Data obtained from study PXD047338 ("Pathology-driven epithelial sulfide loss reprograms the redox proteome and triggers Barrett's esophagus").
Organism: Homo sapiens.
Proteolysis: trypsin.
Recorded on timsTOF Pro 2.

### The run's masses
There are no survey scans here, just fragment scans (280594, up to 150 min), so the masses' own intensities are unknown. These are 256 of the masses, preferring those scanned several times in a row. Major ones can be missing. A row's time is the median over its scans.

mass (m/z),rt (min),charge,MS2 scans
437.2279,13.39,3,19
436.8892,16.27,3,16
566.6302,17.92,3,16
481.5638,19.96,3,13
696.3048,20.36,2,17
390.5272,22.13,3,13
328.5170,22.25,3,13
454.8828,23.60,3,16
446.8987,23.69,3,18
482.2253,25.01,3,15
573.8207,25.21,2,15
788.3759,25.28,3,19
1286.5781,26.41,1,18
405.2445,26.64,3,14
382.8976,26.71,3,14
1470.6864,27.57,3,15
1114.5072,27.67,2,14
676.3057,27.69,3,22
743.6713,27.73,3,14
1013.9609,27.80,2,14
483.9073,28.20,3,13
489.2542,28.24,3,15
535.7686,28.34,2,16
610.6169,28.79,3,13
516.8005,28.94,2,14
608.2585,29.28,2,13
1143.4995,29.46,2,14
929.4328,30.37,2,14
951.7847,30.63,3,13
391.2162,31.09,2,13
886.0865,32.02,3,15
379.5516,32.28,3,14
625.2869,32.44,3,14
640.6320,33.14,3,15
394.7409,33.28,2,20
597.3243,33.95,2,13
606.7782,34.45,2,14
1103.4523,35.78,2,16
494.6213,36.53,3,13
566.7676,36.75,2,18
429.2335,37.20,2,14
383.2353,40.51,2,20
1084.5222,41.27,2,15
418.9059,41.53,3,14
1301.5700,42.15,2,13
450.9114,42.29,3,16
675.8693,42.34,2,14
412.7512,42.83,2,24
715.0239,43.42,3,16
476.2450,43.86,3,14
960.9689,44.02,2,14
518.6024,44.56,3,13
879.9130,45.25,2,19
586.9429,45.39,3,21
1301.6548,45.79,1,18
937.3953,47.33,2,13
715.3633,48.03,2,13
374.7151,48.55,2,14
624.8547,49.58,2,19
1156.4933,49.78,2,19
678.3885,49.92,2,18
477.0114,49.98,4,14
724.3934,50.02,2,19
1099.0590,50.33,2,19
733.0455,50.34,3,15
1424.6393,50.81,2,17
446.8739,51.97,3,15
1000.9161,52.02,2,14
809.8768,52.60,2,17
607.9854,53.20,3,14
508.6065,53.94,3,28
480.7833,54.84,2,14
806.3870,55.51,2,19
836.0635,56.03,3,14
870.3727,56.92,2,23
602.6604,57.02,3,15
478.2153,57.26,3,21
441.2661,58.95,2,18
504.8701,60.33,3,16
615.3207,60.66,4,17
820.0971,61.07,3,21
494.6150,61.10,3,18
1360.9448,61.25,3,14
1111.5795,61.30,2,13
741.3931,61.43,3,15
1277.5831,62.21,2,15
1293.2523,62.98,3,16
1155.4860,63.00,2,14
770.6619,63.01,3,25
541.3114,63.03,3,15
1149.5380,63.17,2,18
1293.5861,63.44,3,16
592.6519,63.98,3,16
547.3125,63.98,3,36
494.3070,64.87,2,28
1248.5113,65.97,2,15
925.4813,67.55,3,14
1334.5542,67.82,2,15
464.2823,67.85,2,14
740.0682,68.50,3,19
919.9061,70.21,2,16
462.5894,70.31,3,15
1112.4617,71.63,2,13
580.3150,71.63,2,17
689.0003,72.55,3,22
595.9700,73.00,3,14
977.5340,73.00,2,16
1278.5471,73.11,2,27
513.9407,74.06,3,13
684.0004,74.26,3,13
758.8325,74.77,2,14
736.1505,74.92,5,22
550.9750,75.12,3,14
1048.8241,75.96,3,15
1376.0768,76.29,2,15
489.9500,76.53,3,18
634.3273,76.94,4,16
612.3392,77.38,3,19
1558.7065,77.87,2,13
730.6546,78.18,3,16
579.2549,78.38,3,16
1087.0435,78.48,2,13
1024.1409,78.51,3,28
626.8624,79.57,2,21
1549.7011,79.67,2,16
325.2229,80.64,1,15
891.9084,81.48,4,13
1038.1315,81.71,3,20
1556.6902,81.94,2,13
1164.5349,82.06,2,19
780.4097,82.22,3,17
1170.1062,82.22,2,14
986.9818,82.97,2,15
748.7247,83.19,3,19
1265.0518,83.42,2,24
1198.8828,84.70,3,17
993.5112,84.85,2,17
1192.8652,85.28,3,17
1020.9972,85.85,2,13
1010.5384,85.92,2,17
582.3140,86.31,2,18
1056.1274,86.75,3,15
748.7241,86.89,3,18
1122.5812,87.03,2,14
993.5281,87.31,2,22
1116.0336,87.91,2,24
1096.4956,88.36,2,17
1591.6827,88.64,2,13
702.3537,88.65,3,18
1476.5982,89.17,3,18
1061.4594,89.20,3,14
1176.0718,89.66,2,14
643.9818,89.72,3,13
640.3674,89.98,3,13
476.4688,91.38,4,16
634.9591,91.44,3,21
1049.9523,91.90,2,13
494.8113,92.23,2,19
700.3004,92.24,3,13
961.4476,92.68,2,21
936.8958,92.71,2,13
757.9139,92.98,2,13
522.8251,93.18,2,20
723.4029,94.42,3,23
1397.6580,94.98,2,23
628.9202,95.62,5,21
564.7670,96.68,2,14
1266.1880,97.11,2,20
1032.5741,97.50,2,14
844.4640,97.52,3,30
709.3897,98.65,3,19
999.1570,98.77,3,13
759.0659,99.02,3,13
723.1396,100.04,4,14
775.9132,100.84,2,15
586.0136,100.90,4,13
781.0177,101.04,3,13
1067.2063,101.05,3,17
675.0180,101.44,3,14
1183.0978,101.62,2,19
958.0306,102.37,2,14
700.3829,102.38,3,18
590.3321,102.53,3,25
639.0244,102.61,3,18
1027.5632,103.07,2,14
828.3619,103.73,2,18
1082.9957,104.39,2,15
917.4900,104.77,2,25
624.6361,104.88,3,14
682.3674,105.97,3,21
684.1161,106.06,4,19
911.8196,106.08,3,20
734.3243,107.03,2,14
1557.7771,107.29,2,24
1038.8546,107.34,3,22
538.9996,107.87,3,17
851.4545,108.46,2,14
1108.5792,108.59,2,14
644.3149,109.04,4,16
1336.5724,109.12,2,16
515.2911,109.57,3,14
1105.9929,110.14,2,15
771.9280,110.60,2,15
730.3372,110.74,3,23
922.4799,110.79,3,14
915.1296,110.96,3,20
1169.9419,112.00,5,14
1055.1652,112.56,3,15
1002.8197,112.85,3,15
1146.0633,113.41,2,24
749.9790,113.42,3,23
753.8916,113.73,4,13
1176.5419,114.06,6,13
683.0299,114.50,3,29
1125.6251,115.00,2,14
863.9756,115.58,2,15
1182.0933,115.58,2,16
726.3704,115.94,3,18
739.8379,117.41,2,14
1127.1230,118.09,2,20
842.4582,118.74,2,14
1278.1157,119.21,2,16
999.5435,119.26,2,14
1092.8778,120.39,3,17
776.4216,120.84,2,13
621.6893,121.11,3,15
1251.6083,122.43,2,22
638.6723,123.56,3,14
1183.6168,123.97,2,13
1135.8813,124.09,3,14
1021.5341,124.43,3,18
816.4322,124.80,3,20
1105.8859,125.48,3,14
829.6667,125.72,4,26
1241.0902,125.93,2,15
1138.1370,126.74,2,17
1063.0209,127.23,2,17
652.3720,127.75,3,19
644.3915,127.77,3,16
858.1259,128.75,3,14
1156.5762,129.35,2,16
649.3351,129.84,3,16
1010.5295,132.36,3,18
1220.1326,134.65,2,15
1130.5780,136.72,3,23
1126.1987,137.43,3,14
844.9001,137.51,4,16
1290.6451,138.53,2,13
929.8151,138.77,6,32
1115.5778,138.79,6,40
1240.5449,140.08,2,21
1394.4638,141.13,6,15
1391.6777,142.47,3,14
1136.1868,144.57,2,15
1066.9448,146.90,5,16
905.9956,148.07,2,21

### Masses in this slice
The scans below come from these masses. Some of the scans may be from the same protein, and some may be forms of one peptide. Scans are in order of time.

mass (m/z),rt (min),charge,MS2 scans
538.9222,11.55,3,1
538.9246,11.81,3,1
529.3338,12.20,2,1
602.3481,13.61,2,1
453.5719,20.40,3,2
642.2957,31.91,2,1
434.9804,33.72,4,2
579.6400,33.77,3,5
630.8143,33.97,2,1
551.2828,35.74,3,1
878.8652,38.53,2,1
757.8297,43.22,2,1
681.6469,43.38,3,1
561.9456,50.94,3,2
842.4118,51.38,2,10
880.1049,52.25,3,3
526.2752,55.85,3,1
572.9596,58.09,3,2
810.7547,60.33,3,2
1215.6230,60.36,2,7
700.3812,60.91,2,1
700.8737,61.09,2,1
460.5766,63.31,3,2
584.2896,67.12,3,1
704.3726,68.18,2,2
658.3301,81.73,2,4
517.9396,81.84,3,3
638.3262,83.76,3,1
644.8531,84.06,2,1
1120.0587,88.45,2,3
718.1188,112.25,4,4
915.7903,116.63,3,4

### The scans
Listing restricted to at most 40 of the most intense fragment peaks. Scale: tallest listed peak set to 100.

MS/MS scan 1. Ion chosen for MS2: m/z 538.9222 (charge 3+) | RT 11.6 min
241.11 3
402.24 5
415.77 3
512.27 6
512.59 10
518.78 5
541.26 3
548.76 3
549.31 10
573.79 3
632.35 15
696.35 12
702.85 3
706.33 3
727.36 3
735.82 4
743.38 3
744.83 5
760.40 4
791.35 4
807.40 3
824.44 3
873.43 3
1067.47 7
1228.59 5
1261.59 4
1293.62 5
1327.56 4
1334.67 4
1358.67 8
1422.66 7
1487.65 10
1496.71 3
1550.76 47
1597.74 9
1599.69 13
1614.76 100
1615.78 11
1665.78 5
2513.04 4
Fragment ions: 402.24: y3, 549.31: y4, 632.35: y5-CH4SO, 696.35: y5, 760.40: y6-CH4SO, 791.35: b6, 807.40: y6-NH3, 1228.59: y9, 1293.62: y10-CH4SO, 1422.66: b11-H2O, 1614.76: precursor
Sequence: KEEEM[+15.9949]KQM[+15.9949]FVQR
Posterior probability: 90%

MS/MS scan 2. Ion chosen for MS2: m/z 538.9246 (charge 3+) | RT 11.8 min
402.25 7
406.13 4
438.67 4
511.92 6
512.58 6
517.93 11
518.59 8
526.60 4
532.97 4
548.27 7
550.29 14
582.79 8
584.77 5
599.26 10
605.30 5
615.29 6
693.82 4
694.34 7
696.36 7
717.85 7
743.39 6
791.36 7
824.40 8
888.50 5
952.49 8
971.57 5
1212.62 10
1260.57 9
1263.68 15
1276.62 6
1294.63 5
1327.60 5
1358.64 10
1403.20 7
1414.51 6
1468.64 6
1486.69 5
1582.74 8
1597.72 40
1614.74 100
The same precursor as scan 1 and at about the same time. Recurring here: scan 1's b6, y3 and y5.
Fragment ions: 402.25: y3, 696.36: y5, 791.36: b6, 824.40: y6, 888.50: y7-CH4SO, 952.49: y7, 1468.64: y11-H2O, 1486.69: y11
Sequence: KEEEM[+15.9949]KQM[+15.9949]FVQR
Posterior probability: 90%

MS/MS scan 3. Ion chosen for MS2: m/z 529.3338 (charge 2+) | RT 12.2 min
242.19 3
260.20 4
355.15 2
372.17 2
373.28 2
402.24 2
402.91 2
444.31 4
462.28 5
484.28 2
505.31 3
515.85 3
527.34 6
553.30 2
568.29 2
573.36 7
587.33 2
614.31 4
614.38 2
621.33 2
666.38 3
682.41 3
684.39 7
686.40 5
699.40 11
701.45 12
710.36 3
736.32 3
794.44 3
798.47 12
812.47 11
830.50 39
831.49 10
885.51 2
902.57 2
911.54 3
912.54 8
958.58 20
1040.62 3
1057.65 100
Fragment ions: 373.28: y3, 444.31: y4, 573.36: y5, 701.45: y6, 798.47: b7, 812.47: y7-H2O, 830.50: y7, 911.54: b8, 958.58: y8, 1057.65: precursor
Sequence: VKEKEAILK
Posterior probability: 99%

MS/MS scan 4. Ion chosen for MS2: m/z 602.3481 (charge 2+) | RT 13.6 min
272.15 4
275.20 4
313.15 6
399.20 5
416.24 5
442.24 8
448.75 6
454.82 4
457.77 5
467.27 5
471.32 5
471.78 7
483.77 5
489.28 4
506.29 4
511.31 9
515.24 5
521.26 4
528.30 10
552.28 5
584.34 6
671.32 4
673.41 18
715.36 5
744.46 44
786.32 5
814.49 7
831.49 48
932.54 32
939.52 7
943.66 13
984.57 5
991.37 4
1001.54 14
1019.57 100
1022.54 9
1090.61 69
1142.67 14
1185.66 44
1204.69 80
Fragment ions: 275.20: y2, 416.24: y8++, 442.24: b5-H2O, 457.77: y9-H2O++, 471.32: y4, 673.41: y6, 715.36: b8-H2O, 744.46: y7, 831.49: y8, 932.54: y9, 1001.54: y10-H2O, 1019.57: y10, 1090.61: y11
Sequence: IASTSATTPVKK
Posterior probability: 99%

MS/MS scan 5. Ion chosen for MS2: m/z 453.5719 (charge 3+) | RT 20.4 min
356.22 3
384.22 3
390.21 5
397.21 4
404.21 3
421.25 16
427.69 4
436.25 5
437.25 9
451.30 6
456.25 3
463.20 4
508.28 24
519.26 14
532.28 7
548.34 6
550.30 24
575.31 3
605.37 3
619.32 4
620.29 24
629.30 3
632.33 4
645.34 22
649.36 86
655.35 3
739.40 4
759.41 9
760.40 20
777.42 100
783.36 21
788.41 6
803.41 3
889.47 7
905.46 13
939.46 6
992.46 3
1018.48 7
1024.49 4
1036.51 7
Fragment ions: 390.21: y3, 519.26: y4, 620.29: y5, 739.40: b7, 783.36: y6, 939.46: y8, 1018.48: y9-H2O, 1036.51: y9
Sequence: PPKPGVYTETNR
Posterior probability: 99%

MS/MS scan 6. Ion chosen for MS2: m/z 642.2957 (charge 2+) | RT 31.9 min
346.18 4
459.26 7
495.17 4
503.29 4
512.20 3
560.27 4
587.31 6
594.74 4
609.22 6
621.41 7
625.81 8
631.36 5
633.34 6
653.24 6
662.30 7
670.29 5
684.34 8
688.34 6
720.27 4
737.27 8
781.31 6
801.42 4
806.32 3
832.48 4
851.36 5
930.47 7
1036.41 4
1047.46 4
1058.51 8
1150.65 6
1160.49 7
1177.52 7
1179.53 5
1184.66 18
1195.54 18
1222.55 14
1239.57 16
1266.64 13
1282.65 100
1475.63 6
Fragment ions: -
Sequence: unknown

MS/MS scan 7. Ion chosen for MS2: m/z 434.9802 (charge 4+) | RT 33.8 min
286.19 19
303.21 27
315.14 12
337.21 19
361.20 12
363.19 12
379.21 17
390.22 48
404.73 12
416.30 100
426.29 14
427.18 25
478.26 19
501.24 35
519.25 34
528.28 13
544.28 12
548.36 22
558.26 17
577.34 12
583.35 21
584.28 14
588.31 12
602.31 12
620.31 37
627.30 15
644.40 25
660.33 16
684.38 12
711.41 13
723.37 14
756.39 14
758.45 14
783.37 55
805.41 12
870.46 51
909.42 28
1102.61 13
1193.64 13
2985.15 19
Relative to scan 5, the neutral mass is about 378.20 Da heavier. Shared peaks include that scan's y3, y4, y5 and y6.
Fragment ions: 361.20: b3-H2O, 379.21: b3, 390.22: y3, 501.24: y4-H2O, 519.25: y4, 620.31: y5, 684.38: b6-NH3, 783.37: y6
Sequence: QIHPPKPGVYTETNR
Posterior probability: 90%

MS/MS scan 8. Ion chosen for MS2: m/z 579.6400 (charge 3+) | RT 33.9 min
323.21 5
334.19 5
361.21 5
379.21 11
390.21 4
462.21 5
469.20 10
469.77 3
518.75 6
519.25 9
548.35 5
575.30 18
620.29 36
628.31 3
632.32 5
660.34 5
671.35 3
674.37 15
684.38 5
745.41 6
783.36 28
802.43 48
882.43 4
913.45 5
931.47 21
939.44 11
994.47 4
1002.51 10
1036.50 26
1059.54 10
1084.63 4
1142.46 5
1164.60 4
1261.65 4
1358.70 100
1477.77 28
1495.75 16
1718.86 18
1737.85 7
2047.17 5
Same neutral mass as scan 7, at another charge and at about the same time. Recurring here: that scan's b3, y3, y4, y5 and y6.
Fragment ions: 323.21: internal-PPK, 379.21: b3, 390.21: y3, 518.75: y9++, 519.25: y4, 620.29: y5, 671.35: y12-NH3++, 674.37: b12++, 684.38: b6-NH3, 783.36: y6, 882.43: y7, 939.44: y8, 1036.50: y9, 1164.60: y10, 1261.65: y11, 1358.70: y12, 1477.77: y13-H2O, 1495.75: y13
Sequence: QIHPPKPGVYTETNR
Posterior probability: 99%

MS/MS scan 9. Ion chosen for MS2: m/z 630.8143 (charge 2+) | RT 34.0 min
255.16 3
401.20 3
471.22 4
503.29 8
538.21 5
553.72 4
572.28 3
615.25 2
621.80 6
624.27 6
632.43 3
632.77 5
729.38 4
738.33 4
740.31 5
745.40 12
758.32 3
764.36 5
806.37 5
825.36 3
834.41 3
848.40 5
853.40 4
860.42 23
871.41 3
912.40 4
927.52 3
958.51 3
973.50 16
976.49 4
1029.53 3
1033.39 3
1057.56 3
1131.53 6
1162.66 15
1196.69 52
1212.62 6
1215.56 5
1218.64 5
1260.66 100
Fragment ions: 401.20: b4, 471.22: internal-LDNQ, 503.29: y4, 621.80: precursor-H2O++, 740.31: b7-H2O, 745.40: y6, 758.32: b7, 853.40: b8-H2O, 860.42: y7, 871.41: b8, 973.50: y8
Sequence: AN[+0.9840]TLDNQLTNR
Posterior probability: 95%

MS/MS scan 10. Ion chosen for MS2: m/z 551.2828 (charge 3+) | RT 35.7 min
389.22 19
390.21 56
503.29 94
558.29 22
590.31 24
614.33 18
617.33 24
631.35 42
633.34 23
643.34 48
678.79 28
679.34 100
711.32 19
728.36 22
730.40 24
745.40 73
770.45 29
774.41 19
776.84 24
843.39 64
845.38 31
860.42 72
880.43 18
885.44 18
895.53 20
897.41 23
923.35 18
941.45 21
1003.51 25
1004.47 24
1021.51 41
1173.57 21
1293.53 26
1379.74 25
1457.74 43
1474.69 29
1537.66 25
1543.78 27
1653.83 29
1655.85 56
Against scan 9, this peptide measures about 391.21 Da heavier. The peaks in common include that scan's y4, y6 and y7.
Fragment ions: 390.21: y3, 503.29: y4, 614.33: y5-NH3, 631.35: y5, 679.34: b6, 728.36: y6-NH3, 745.40: y6, 774.41: b7-H2O, 843.39: y7-NH3, 860.42: y7, 1004.47: b9-NH3, 1021.51: b9
Sequence: TYKANTLDNQLTNR
Posterior probability: 90%

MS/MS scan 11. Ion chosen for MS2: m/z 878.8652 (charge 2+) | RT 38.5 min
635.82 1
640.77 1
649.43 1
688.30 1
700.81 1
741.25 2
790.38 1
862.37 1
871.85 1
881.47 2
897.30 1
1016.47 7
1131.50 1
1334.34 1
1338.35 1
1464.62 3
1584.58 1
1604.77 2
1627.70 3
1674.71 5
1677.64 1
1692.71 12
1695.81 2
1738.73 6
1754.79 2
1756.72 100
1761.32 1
Fragment ions: 741.25: b5, 790.38: y7, 1016.47: y9, 1131.50: y10, 1464.62: y12, 1627.70: y13, 1756.72: precursor
Sequence: EYWM[+15.9949]DPEGEM[+15.9949]KPGR
Posterior probability: 90%

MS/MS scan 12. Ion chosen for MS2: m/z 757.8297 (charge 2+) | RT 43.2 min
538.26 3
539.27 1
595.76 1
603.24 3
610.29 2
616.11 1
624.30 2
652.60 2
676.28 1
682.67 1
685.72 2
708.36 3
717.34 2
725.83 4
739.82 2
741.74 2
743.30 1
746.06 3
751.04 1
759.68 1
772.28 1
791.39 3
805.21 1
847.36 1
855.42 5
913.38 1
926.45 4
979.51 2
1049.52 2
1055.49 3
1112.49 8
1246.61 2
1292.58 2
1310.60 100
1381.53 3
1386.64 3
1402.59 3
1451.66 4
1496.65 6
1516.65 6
Fragment ions: 538.26: y4, 603.24: internal-PTGEAM[+15.9949], 708.36: y6, 725.83: precursor-CH4SO++, 743.30: b8-CH4SO, 926.45: y8, 1055.49: y9, 1112.49: y10, 1292.58: y12-H2O, 1310.60: y12
Sequence: GM[+15.9949]PTGEAM[+15.9949]VAFESR
Posterior probability: 90%

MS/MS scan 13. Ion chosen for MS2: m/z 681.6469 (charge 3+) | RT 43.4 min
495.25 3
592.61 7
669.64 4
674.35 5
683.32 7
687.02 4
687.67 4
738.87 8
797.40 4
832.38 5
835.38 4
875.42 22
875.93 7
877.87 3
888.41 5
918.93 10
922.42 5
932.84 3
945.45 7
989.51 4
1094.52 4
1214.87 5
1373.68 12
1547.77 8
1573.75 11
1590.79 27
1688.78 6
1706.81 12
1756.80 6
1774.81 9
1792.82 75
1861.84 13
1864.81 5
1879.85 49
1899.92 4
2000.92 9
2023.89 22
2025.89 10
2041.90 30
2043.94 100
Fragment ions: -
Sequence: unassigned

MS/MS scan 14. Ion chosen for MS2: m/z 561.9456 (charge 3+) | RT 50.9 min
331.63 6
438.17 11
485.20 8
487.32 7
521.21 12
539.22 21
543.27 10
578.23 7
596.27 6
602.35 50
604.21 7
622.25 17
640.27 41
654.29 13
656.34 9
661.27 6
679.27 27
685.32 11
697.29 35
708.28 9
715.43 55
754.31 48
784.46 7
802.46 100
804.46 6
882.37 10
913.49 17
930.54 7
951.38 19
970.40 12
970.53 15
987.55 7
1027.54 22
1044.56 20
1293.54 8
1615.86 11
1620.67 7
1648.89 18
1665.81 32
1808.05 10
Fragment ions: 438.17: b4, 485.20: b10++, 487.32: y4, 521.21: b5-H2O, 539.22: b5, 602.35: y5, 622.25: b6-H2O, 640.27: b6, 679.27: b7-H2O, 697.29: b7, 715.43: y6, 754.31: b8, 784.46: y7-H2O, 802.46: y7, 882.37: b9, 913.49: y8-NH3, 930.54: y8, 951.38: b10-H2O, 970.53: y9-NH3, 987.55: y9, 1027.54: y10-NH3, 1044.56: y10, 1293.54: b13-H2O
Sequence: GHENTTGGQSLDNLIK
Posterior probability: 98%

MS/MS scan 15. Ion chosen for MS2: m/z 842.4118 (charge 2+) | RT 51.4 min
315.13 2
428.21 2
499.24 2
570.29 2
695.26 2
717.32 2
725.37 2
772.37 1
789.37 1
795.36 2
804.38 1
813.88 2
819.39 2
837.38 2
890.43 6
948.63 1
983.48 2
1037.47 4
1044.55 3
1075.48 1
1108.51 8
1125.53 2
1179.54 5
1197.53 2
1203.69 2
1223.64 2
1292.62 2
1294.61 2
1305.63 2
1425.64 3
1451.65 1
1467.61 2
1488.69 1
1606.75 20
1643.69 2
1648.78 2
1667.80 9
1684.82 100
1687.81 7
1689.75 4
Fragment ions: 1197.53: b12
Sequence: GHENTTGGQSLDNLIK
Posterior probability: 60%
Not ruled out: something unlisted (confidence 40%)

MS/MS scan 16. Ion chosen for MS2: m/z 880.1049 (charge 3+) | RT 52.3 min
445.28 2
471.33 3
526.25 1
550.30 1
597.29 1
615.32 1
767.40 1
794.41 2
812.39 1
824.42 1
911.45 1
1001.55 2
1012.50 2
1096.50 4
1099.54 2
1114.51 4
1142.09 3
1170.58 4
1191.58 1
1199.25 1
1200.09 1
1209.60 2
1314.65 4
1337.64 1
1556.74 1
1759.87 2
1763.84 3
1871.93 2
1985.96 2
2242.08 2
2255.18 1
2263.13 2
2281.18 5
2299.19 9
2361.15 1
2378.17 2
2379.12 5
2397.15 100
Fragment ions: 471.33: y4, 767.40: b8, 824.42: y7, 911.45: y8, 1001.55: y10-H3PO4, 1012.50: y9, 1099.54: y10, 1170.58: y11, 1337.64: b14-H2O, 1871.93: y18, 1985.96: y19, 2299.19: y24-H3PO4, 2379.12: y24-H2O, 2397.15: y24
Sequence: LQPGGSLNANTSNTIASTSATT[+79.9663]PVKK
Posterior probability: 70%
Not ruled out: LQPGGSLNANTSNTIASTSAT[+79.9663]TPVKK (confidence 15%); something unlisted (confidence 15%)

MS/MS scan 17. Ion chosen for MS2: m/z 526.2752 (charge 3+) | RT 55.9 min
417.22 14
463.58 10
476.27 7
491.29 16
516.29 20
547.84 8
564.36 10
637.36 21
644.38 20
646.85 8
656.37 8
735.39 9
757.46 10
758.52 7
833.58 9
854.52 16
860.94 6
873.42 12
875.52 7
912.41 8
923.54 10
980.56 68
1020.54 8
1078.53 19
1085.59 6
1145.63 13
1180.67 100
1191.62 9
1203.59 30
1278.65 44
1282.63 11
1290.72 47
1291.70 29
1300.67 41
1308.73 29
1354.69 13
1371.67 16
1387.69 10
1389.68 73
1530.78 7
Fragment ions: 417.22: y3, 516.29: y4, 644.38: y5, 757.46: y6, 854.52: y7, 923.54: y8-H3PO4, 980.56: y9-H3PO4, 1078.53: y9, 1180.67: y11-H3PO4, 1191.62: y10, 1278.65: y11, 1308.73: y12-H3PO4, 1389.68: y12-NH3
Sequence: GIQSLGS[+79.9663]PIKVNQR
Posterior probability: 98%

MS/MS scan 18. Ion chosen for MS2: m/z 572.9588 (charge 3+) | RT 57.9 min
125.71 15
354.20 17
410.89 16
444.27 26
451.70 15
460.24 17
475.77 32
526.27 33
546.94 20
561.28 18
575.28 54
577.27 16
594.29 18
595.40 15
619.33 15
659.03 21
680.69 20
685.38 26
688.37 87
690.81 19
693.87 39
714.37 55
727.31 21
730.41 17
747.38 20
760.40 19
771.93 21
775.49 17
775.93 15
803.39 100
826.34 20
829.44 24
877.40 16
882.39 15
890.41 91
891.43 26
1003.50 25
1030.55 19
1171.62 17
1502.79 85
Fragment ions: 460.24: y4, 575.28: y5, 688.37: y6, 714.37: b6, 803.39: y7, 890.41: y8, 1003.50: y9
Sequence: SQLKEQISDIDDAVR
Posterior probability: 90%

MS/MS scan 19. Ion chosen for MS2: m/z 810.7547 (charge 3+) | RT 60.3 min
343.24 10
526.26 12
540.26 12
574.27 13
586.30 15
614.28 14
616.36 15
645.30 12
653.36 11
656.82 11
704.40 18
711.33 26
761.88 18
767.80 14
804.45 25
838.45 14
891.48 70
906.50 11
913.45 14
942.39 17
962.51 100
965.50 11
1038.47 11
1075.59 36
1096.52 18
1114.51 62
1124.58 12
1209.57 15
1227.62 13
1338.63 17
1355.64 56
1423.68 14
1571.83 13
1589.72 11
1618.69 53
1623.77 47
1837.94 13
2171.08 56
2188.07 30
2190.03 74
Fragment ions: 343.24: y3, 526.26: internal-PGGSLN, 616.36: y6, 653.36: b7, 804.45: y8, 838.45: b9, 891.48: y9, 962.51: y10, 1075.59: y11, 1338.63: b14-NH3, 1355.64: b14, 2171.08: y23-H2O
Sequence: LQPGGSLNANTSNTIASTSATTPVK
Posterior probability: 90%

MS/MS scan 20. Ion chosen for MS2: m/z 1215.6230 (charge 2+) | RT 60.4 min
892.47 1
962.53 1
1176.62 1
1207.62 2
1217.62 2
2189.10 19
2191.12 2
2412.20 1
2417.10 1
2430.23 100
Fragment ions: 962.53: y10, 2189.10: y23, 2430.23: precursor
Sequence: LQPGGSLNANTSNTIASTSATTPVK
Posterior probability: 60%
Not ruled out: something unlisted (confidence 40%)

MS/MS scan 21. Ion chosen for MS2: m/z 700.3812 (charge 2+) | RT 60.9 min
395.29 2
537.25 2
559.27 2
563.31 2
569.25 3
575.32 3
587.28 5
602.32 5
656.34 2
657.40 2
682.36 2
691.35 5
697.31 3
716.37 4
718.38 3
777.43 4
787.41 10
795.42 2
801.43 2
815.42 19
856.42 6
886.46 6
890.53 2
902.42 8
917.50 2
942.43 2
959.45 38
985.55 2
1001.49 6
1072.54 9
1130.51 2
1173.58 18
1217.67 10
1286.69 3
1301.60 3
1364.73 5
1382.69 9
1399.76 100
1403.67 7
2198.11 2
Fragment ions: 602.32: y5, 716.37: y6, 787.41: y7, 902.42: y8, 942.43: y9-NH3, 959.45: y9, 1072.54: y10, 1173.58: y11, 1286.69: y12
Sequence: LLTIGDANGEIQR
Posterior probability: 99%

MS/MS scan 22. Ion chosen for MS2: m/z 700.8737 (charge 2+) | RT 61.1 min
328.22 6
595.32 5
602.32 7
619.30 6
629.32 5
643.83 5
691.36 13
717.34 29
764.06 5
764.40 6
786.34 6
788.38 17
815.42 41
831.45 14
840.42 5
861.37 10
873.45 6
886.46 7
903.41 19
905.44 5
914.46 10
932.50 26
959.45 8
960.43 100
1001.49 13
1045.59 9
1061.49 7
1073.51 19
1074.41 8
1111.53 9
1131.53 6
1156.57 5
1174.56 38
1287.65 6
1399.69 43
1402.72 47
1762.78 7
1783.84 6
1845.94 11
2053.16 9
Against scan 21, the neutral mass is about 0.98 Da heavier. The peaks in common include that scan's y5. Moved by the same mass: scan 21's y6 to 717.34, y7 to 788.38, y8 to 903.41, y9 to 960.43, y10 to 1073.51.
Fragment ions: 328.22: b3, 602.32: y5, 717.34: y6, 788.38: y7, 903.41: y8, 960.43: y9, 1073.51: y10, 1174.56: y11, 1287.65: y12
Sequence: LLTIGDAN[+0.9840]GEIQR
Posterior probability: 98%

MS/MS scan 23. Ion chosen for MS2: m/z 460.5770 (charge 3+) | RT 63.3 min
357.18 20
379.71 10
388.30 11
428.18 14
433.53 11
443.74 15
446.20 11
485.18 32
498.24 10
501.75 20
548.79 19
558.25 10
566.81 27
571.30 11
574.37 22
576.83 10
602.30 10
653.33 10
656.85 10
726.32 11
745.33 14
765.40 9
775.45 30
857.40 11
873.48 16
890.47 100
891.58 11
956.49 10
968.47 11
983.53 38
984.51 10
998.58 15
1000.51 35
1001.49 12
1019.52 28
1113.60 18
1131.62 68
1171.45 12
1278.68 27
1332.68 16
Fragment ions: 357.18: internal-LQD, 379.71: y6-NH3++, 388.30: y3, 574.37: y4, 775.45: y6, 890.47: y7, 1000.51: y8-H2O, 1001.49: y8-NH3, 1113.60: y9-H2O, 1131.62: y9, 1278.68: y10
Sequence: TFLQDNSWIKK
Posterior probability: 99%

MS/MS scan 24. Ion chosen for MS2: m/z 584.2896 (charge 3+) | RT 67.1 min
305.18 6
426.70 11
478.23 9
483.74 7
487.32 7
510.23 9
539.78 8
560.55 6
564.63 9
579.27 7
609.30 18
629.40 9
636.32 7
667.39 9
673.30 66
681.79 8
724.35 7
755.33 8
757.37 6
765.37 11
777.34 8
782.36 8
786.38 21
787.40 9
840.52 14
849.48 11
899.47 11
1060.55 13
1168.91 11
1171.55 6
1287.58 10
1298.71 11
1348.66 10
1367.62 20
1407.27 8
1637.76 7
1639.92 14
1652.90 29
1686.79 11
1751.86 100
Fragment ions: 426.70: b7++, 510.23: y4, 539.78: b9++, 609.30: y5-CH4SO, 636.32: b5, 667.39: b6-H3PO4, 673.30: y5, 765.37: b6, 786.38: y6, 899.47: y7, 1060.55: b9-H2O
Sequence: RAKS[+79.9663]LESLIYM[+15.9949]STR
Posterior probability: 80%
Not ruled out: something unlisted (confidence 20%)

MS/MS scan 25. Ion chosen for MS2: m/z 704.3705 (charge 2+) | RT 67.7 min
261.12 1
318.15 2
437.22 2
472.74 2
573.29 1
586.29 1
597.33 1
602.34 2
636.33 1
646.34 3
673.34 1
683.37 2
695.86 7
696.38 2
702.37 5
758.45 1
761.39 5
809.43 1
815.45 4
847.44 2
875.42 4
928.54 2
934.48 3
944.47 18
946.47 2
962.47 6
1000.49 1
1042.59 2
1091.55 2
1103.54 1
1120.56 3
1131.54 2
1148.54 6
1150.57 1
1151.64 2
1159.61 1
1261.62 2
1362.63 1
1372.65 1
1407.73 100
Fragment ions: 695.86: precursor-NH3++, 761.39: b6, 962.47: b8, 1148.54: b9, 1261.62: b10, 1407.73: precursor
Sequence: RTFLQDNSWIK
Posterior probability: 99%

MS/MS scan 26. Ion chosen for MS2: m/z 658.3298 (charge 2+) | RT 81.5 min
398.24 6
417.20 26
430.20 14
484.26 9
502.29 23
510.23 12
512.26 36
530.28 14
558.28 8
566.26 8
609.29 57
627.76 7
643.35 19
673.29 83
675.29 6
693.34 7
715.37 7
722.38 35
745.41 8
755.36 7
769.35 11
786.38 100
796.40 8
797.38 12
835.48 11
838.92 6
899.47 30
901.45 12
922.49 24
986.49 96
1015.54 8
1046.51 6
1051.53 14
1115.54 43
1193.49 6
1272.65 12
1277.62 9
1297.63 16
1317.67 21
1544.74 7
Fragment ions: 417.20: b4, 502.29: a5, 510.23: y4, 530.28: b5, 609.29: y5-CH4SO, 673.29: y5, 769.35: y6-NH3, 786.38: y6, 899.47: y7, 922.49: y8-CH4SO, 986.49: y8, 1115.54: y9
Sequence: SLESLIYM[+15.9949]STR
Posterior probability: 99%

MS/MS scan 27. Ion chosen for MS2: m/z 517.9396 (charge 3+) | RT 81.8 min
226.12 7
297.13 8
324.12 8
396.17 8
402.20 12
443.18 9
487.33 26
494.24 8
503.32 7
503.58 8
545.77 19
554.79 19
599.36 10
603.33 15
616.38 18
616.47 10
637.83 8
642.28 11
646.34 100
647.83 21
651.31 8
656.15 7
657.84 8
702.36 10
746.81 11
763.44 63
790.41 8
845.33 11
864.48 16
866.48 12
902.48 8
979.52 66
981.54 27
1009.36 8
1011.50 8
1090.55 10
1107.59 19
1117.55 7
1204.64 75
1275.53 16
Fragment ions: 226.12: internal-PQ, 487.33: y4, 545.77: y9-NH3++, 599.36: y5-NH3, 616.38: y5, 637.83: y11-NH3++, 646.34: y11++, 763.44: y6, 864.48: y7, 979.52: y8, 1090.55: y9-NH3, 1107.59: y9, 1204.64: y10
Sequence: FLSPQDTFEALKR
Posterior probability: 99%

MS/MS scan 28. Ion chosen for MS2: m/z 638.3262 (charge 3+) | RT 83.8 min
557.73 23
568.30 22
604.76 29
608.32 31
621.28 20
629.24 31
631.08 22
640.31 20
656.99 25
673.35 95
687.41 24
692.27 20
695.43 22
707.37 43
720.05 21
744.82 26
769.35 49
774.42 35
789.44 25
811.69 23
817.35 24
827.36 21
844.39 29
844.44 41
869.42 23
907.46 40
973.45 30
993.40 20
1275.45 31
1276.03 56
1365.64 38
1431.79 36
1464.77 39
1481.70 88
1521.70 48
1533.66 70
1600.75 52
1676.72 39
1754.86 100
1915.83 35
Fragment ions: -
Sequence: unidentified

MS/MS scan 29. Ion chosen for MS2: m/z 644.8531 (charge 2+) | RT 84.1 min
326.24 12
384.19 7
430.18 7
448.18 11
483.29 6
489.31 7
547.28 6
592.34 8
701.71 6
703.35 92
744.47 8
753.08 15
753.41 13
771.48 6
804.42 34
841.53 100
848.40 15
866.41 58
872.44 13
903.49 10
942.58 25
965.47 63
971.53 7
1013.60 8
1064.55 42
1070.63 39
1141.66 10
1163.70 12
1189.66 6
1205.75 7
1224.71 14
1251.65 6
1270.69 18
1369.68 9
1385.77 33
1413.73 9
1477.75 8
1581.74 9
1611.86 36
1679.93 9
Fragment ions: 384.19: b5-CH4SO, 430.18: b5-H2O, 448.18: b5, 744.47: y6, 841.53: y7, 942.58: y8, 1013.60: y9, 1070.63: y10, 1141.66: y11
Sequence: M[+15.9949]AGATPVFIPLR
Posterior probability: 99%

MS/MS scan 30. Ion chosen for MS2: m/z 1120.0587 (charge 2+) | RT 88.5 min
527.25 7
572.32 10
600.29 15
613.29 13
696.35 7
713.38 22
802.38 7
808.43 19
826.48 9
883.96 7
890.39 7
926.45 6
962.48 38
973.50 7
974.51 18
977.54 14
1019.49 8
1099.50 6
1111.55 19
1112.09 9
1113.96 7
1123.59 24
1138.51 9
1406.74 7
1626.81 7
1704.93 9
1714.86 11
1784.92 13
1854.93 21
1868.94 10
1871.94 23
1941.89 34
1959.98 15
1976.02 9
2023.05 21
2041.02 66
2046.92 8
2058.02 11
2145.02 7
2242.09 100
Fragment ions: 600.29: b6, 613.29: y6, 696.35: b7-NH3, 713.38: b7, 826.48: b8, 883.96: b17-H2O++, 926.45: y9, 973.50: b9, 1111.55: precursor-NH3++, 1138.51: y11, 1626.81: b15, 1784.92: b17, 1854.93: b18-NH3, 1871.94: b18, 2041.02: b20-NH3, 2058.02: b20
Sequence: AVDQSVLLM[+15.9949]KPDAELSASSVY
Posterior probability: 99%

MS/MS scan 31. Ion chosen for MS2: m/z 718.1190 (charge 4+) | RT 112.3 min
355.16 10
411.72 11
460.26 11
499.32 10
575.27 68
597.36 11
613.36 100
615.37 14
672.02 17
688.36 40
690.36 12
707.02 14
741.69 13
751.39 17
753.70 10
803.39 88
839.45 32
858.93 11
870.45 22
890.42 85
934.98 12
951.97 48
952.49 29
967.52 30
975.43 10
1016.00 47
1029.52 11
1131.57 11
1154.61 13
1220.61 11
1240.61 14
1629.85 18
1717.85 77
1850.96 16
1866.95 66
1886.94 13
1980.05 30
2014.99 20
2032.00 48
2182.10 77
Compared with scan 18, this peptide measures about 1152.59 Da heavier. Recurring here: that scan's y5, y6, y7 and y8. Moved by the same mass: that scan's b6 to 1866.95 (b16 here).
Fragment ions: 411.72: b8-NH3++, 460.26: y4, 499.32: b5, 575.27: y5, 613.36: b6, 688.36: y6, 751.39: y13++, 803.39: y7, 839.45: b8, 858.93: y15++, 890.42: y8, 951.97: y16++, 967.52: b9, 1016.00: y17++, 1131.57: y10, 1240.61: b11, 1629.85: y14, 1866.95: b16, 1980.05: b17, 2182.10: b19
Sequence: KGISLNPEQWSQLKEQISDIDDAVR
Posterior probability: 99%

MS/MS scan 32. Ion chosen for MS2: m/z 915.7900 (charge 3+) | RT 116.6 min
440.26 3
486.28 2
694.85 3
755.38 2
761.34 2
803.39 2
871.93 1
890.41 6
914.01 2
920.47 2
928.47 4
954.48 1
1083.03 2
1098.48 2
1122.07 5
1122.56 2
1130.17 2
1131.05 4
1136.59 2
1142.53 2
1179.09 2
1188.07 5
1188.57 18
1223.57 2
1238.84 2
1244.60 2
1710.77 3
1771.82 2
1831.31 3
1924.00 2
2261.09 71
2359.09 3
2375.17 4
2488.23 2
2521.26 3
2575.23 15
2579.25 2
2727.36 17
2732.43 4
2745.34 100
Fragment ions: 694.85: y12++, 803.39: y7, 871.93: b15++, 890.41: y8, 928.47: b16++, 1122.56: y19-NH3++, 1131.05: y19++, 1188.07: y20++, 1244.60: b11, 2261.09: y19, 2375.17: y20, 2488.23: y21, 2575.23: y22, 2745.34: precursor
Sequence: GISLNPEQW[+3.9949]SQLKEQISDIDDAVR
Posterior probability: 30%
Not ruled out: something unlisted (confidence 70%)

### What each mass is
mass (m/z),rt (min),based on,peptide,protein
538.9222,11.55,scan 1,KEEEM[+15.9949]KQM[+15.9949]FVQR,SEPTIN10
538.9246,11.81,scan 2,KEEEM[+15.9949]KQM[+15.9949]FVQR,SEPTIN10
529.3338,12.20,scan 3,VKEKEAILK,SEPTIN10
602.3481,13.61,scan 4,IASTSATTPVKK,SCEL
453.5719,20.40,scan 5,PPKPGVYTETNR,SCEL
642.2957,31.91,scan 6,unknown,-
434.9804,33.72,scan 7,QIHPPKPGVYTETNR,SCEL
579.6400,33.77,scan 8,QIHPPKPGVYTETNR,SCEL
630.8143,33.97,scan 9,AN[+0.9840]TLDNQLTNR,SCEL
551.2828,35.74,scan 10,TYKANTLDNQLTNR,SCEL
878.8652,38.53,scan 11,EYWM[+15.9949]DPEGEM[+15.9949]KPGR,SUB1
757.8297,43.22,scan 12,GM[+15.9949]PTGEAM[+15.9949]VAFESR,RBM12
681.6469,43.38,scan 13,unknown,-
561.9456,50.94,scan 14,GHENTTGGQSLDNLIK,a variant or close relative of SCEL
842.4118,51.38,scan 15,GHENTTGGQSLDNLIK (uncertain),"a variant or close relative of SCEL, if the peptide is right"
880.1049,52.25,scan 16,LQPGGSLNANTSNTIASTSATT[+79.9663]PVKK (site uncertain),SCEL
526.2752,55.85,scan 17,GIQSLGS[+79.9663]PIKVNQR,SCEL
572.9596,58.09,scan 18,SQLKEQISDIDDAVR,SUB1
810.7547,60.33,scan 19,LQPGGSLNANTSNTIASTSATTPVK,SCEL
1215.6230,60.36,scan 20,LQPGGSLNANTSNTIASTSATTPVK (uncertain),"SCEL, if the peptide is right"
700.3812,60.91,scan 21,LLTIGDANGEIQR,CARM1
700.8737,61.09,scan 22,LLTIGDAN[+0.9840]GEIQR,CARM1
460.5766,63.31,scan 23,TFLQDNSWIKK,SCEL
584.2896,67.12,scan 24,RAKS[+79.9663]LESLIYM[+15.9949]STR (uncertain),"SCEL, if the peptide is right"
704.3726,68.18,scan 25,RTFLQDNSWIK,SCEL
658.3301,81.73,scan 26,SLESLIYM[+15.9949]STR,SCEL
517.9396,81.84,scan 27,FLSPQDTFEALKR,RBM12
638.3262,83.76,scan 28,unknown,-
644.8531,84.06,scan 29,M[+15.9949]AGATPVFIPLR,KYAT3
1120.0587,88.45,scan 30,AVDQSVLLM[+15.9949]KPDAELSASSVY,A2M
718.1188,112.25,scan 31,KGISLNPEQWSQLKEQISDIDDAVR,SUB1
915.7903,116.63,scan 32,GISLNPEQW[+3.9949]SQLKEQISDIDDAVR (only a guess),"SUB1, if the peptide is right"

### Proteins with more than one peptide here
- Scans 1, 2 and 3: 2 peptides of Septin-10 (SEPTIN10, Q9P0V9). These scans cover residues 362-382 of its 454 residues.
- Scans 4, 5, 7, 8, 9, 10, 14, 16, 17, 19, 23, 25 and 26: 12 peptides of Sciellin (SCEL, O95171) or of its close relatives. Scans 15, 20 and 24 may belong here too.
- Scans 11, 18 and 31: 3 peptides of Activated RNA polymerase II transcriptional coactivator p15 (SUB1, P53999). These scans cover residues 87-125 of its 127 residues. Scan 32 may belong here too.
- Scans 12 and 27: 2 peptides of RNA-binding protein 12 (RBM12, Q9NTZ6). These scans cover residues 350-362 and 894-907 of its 932 residues.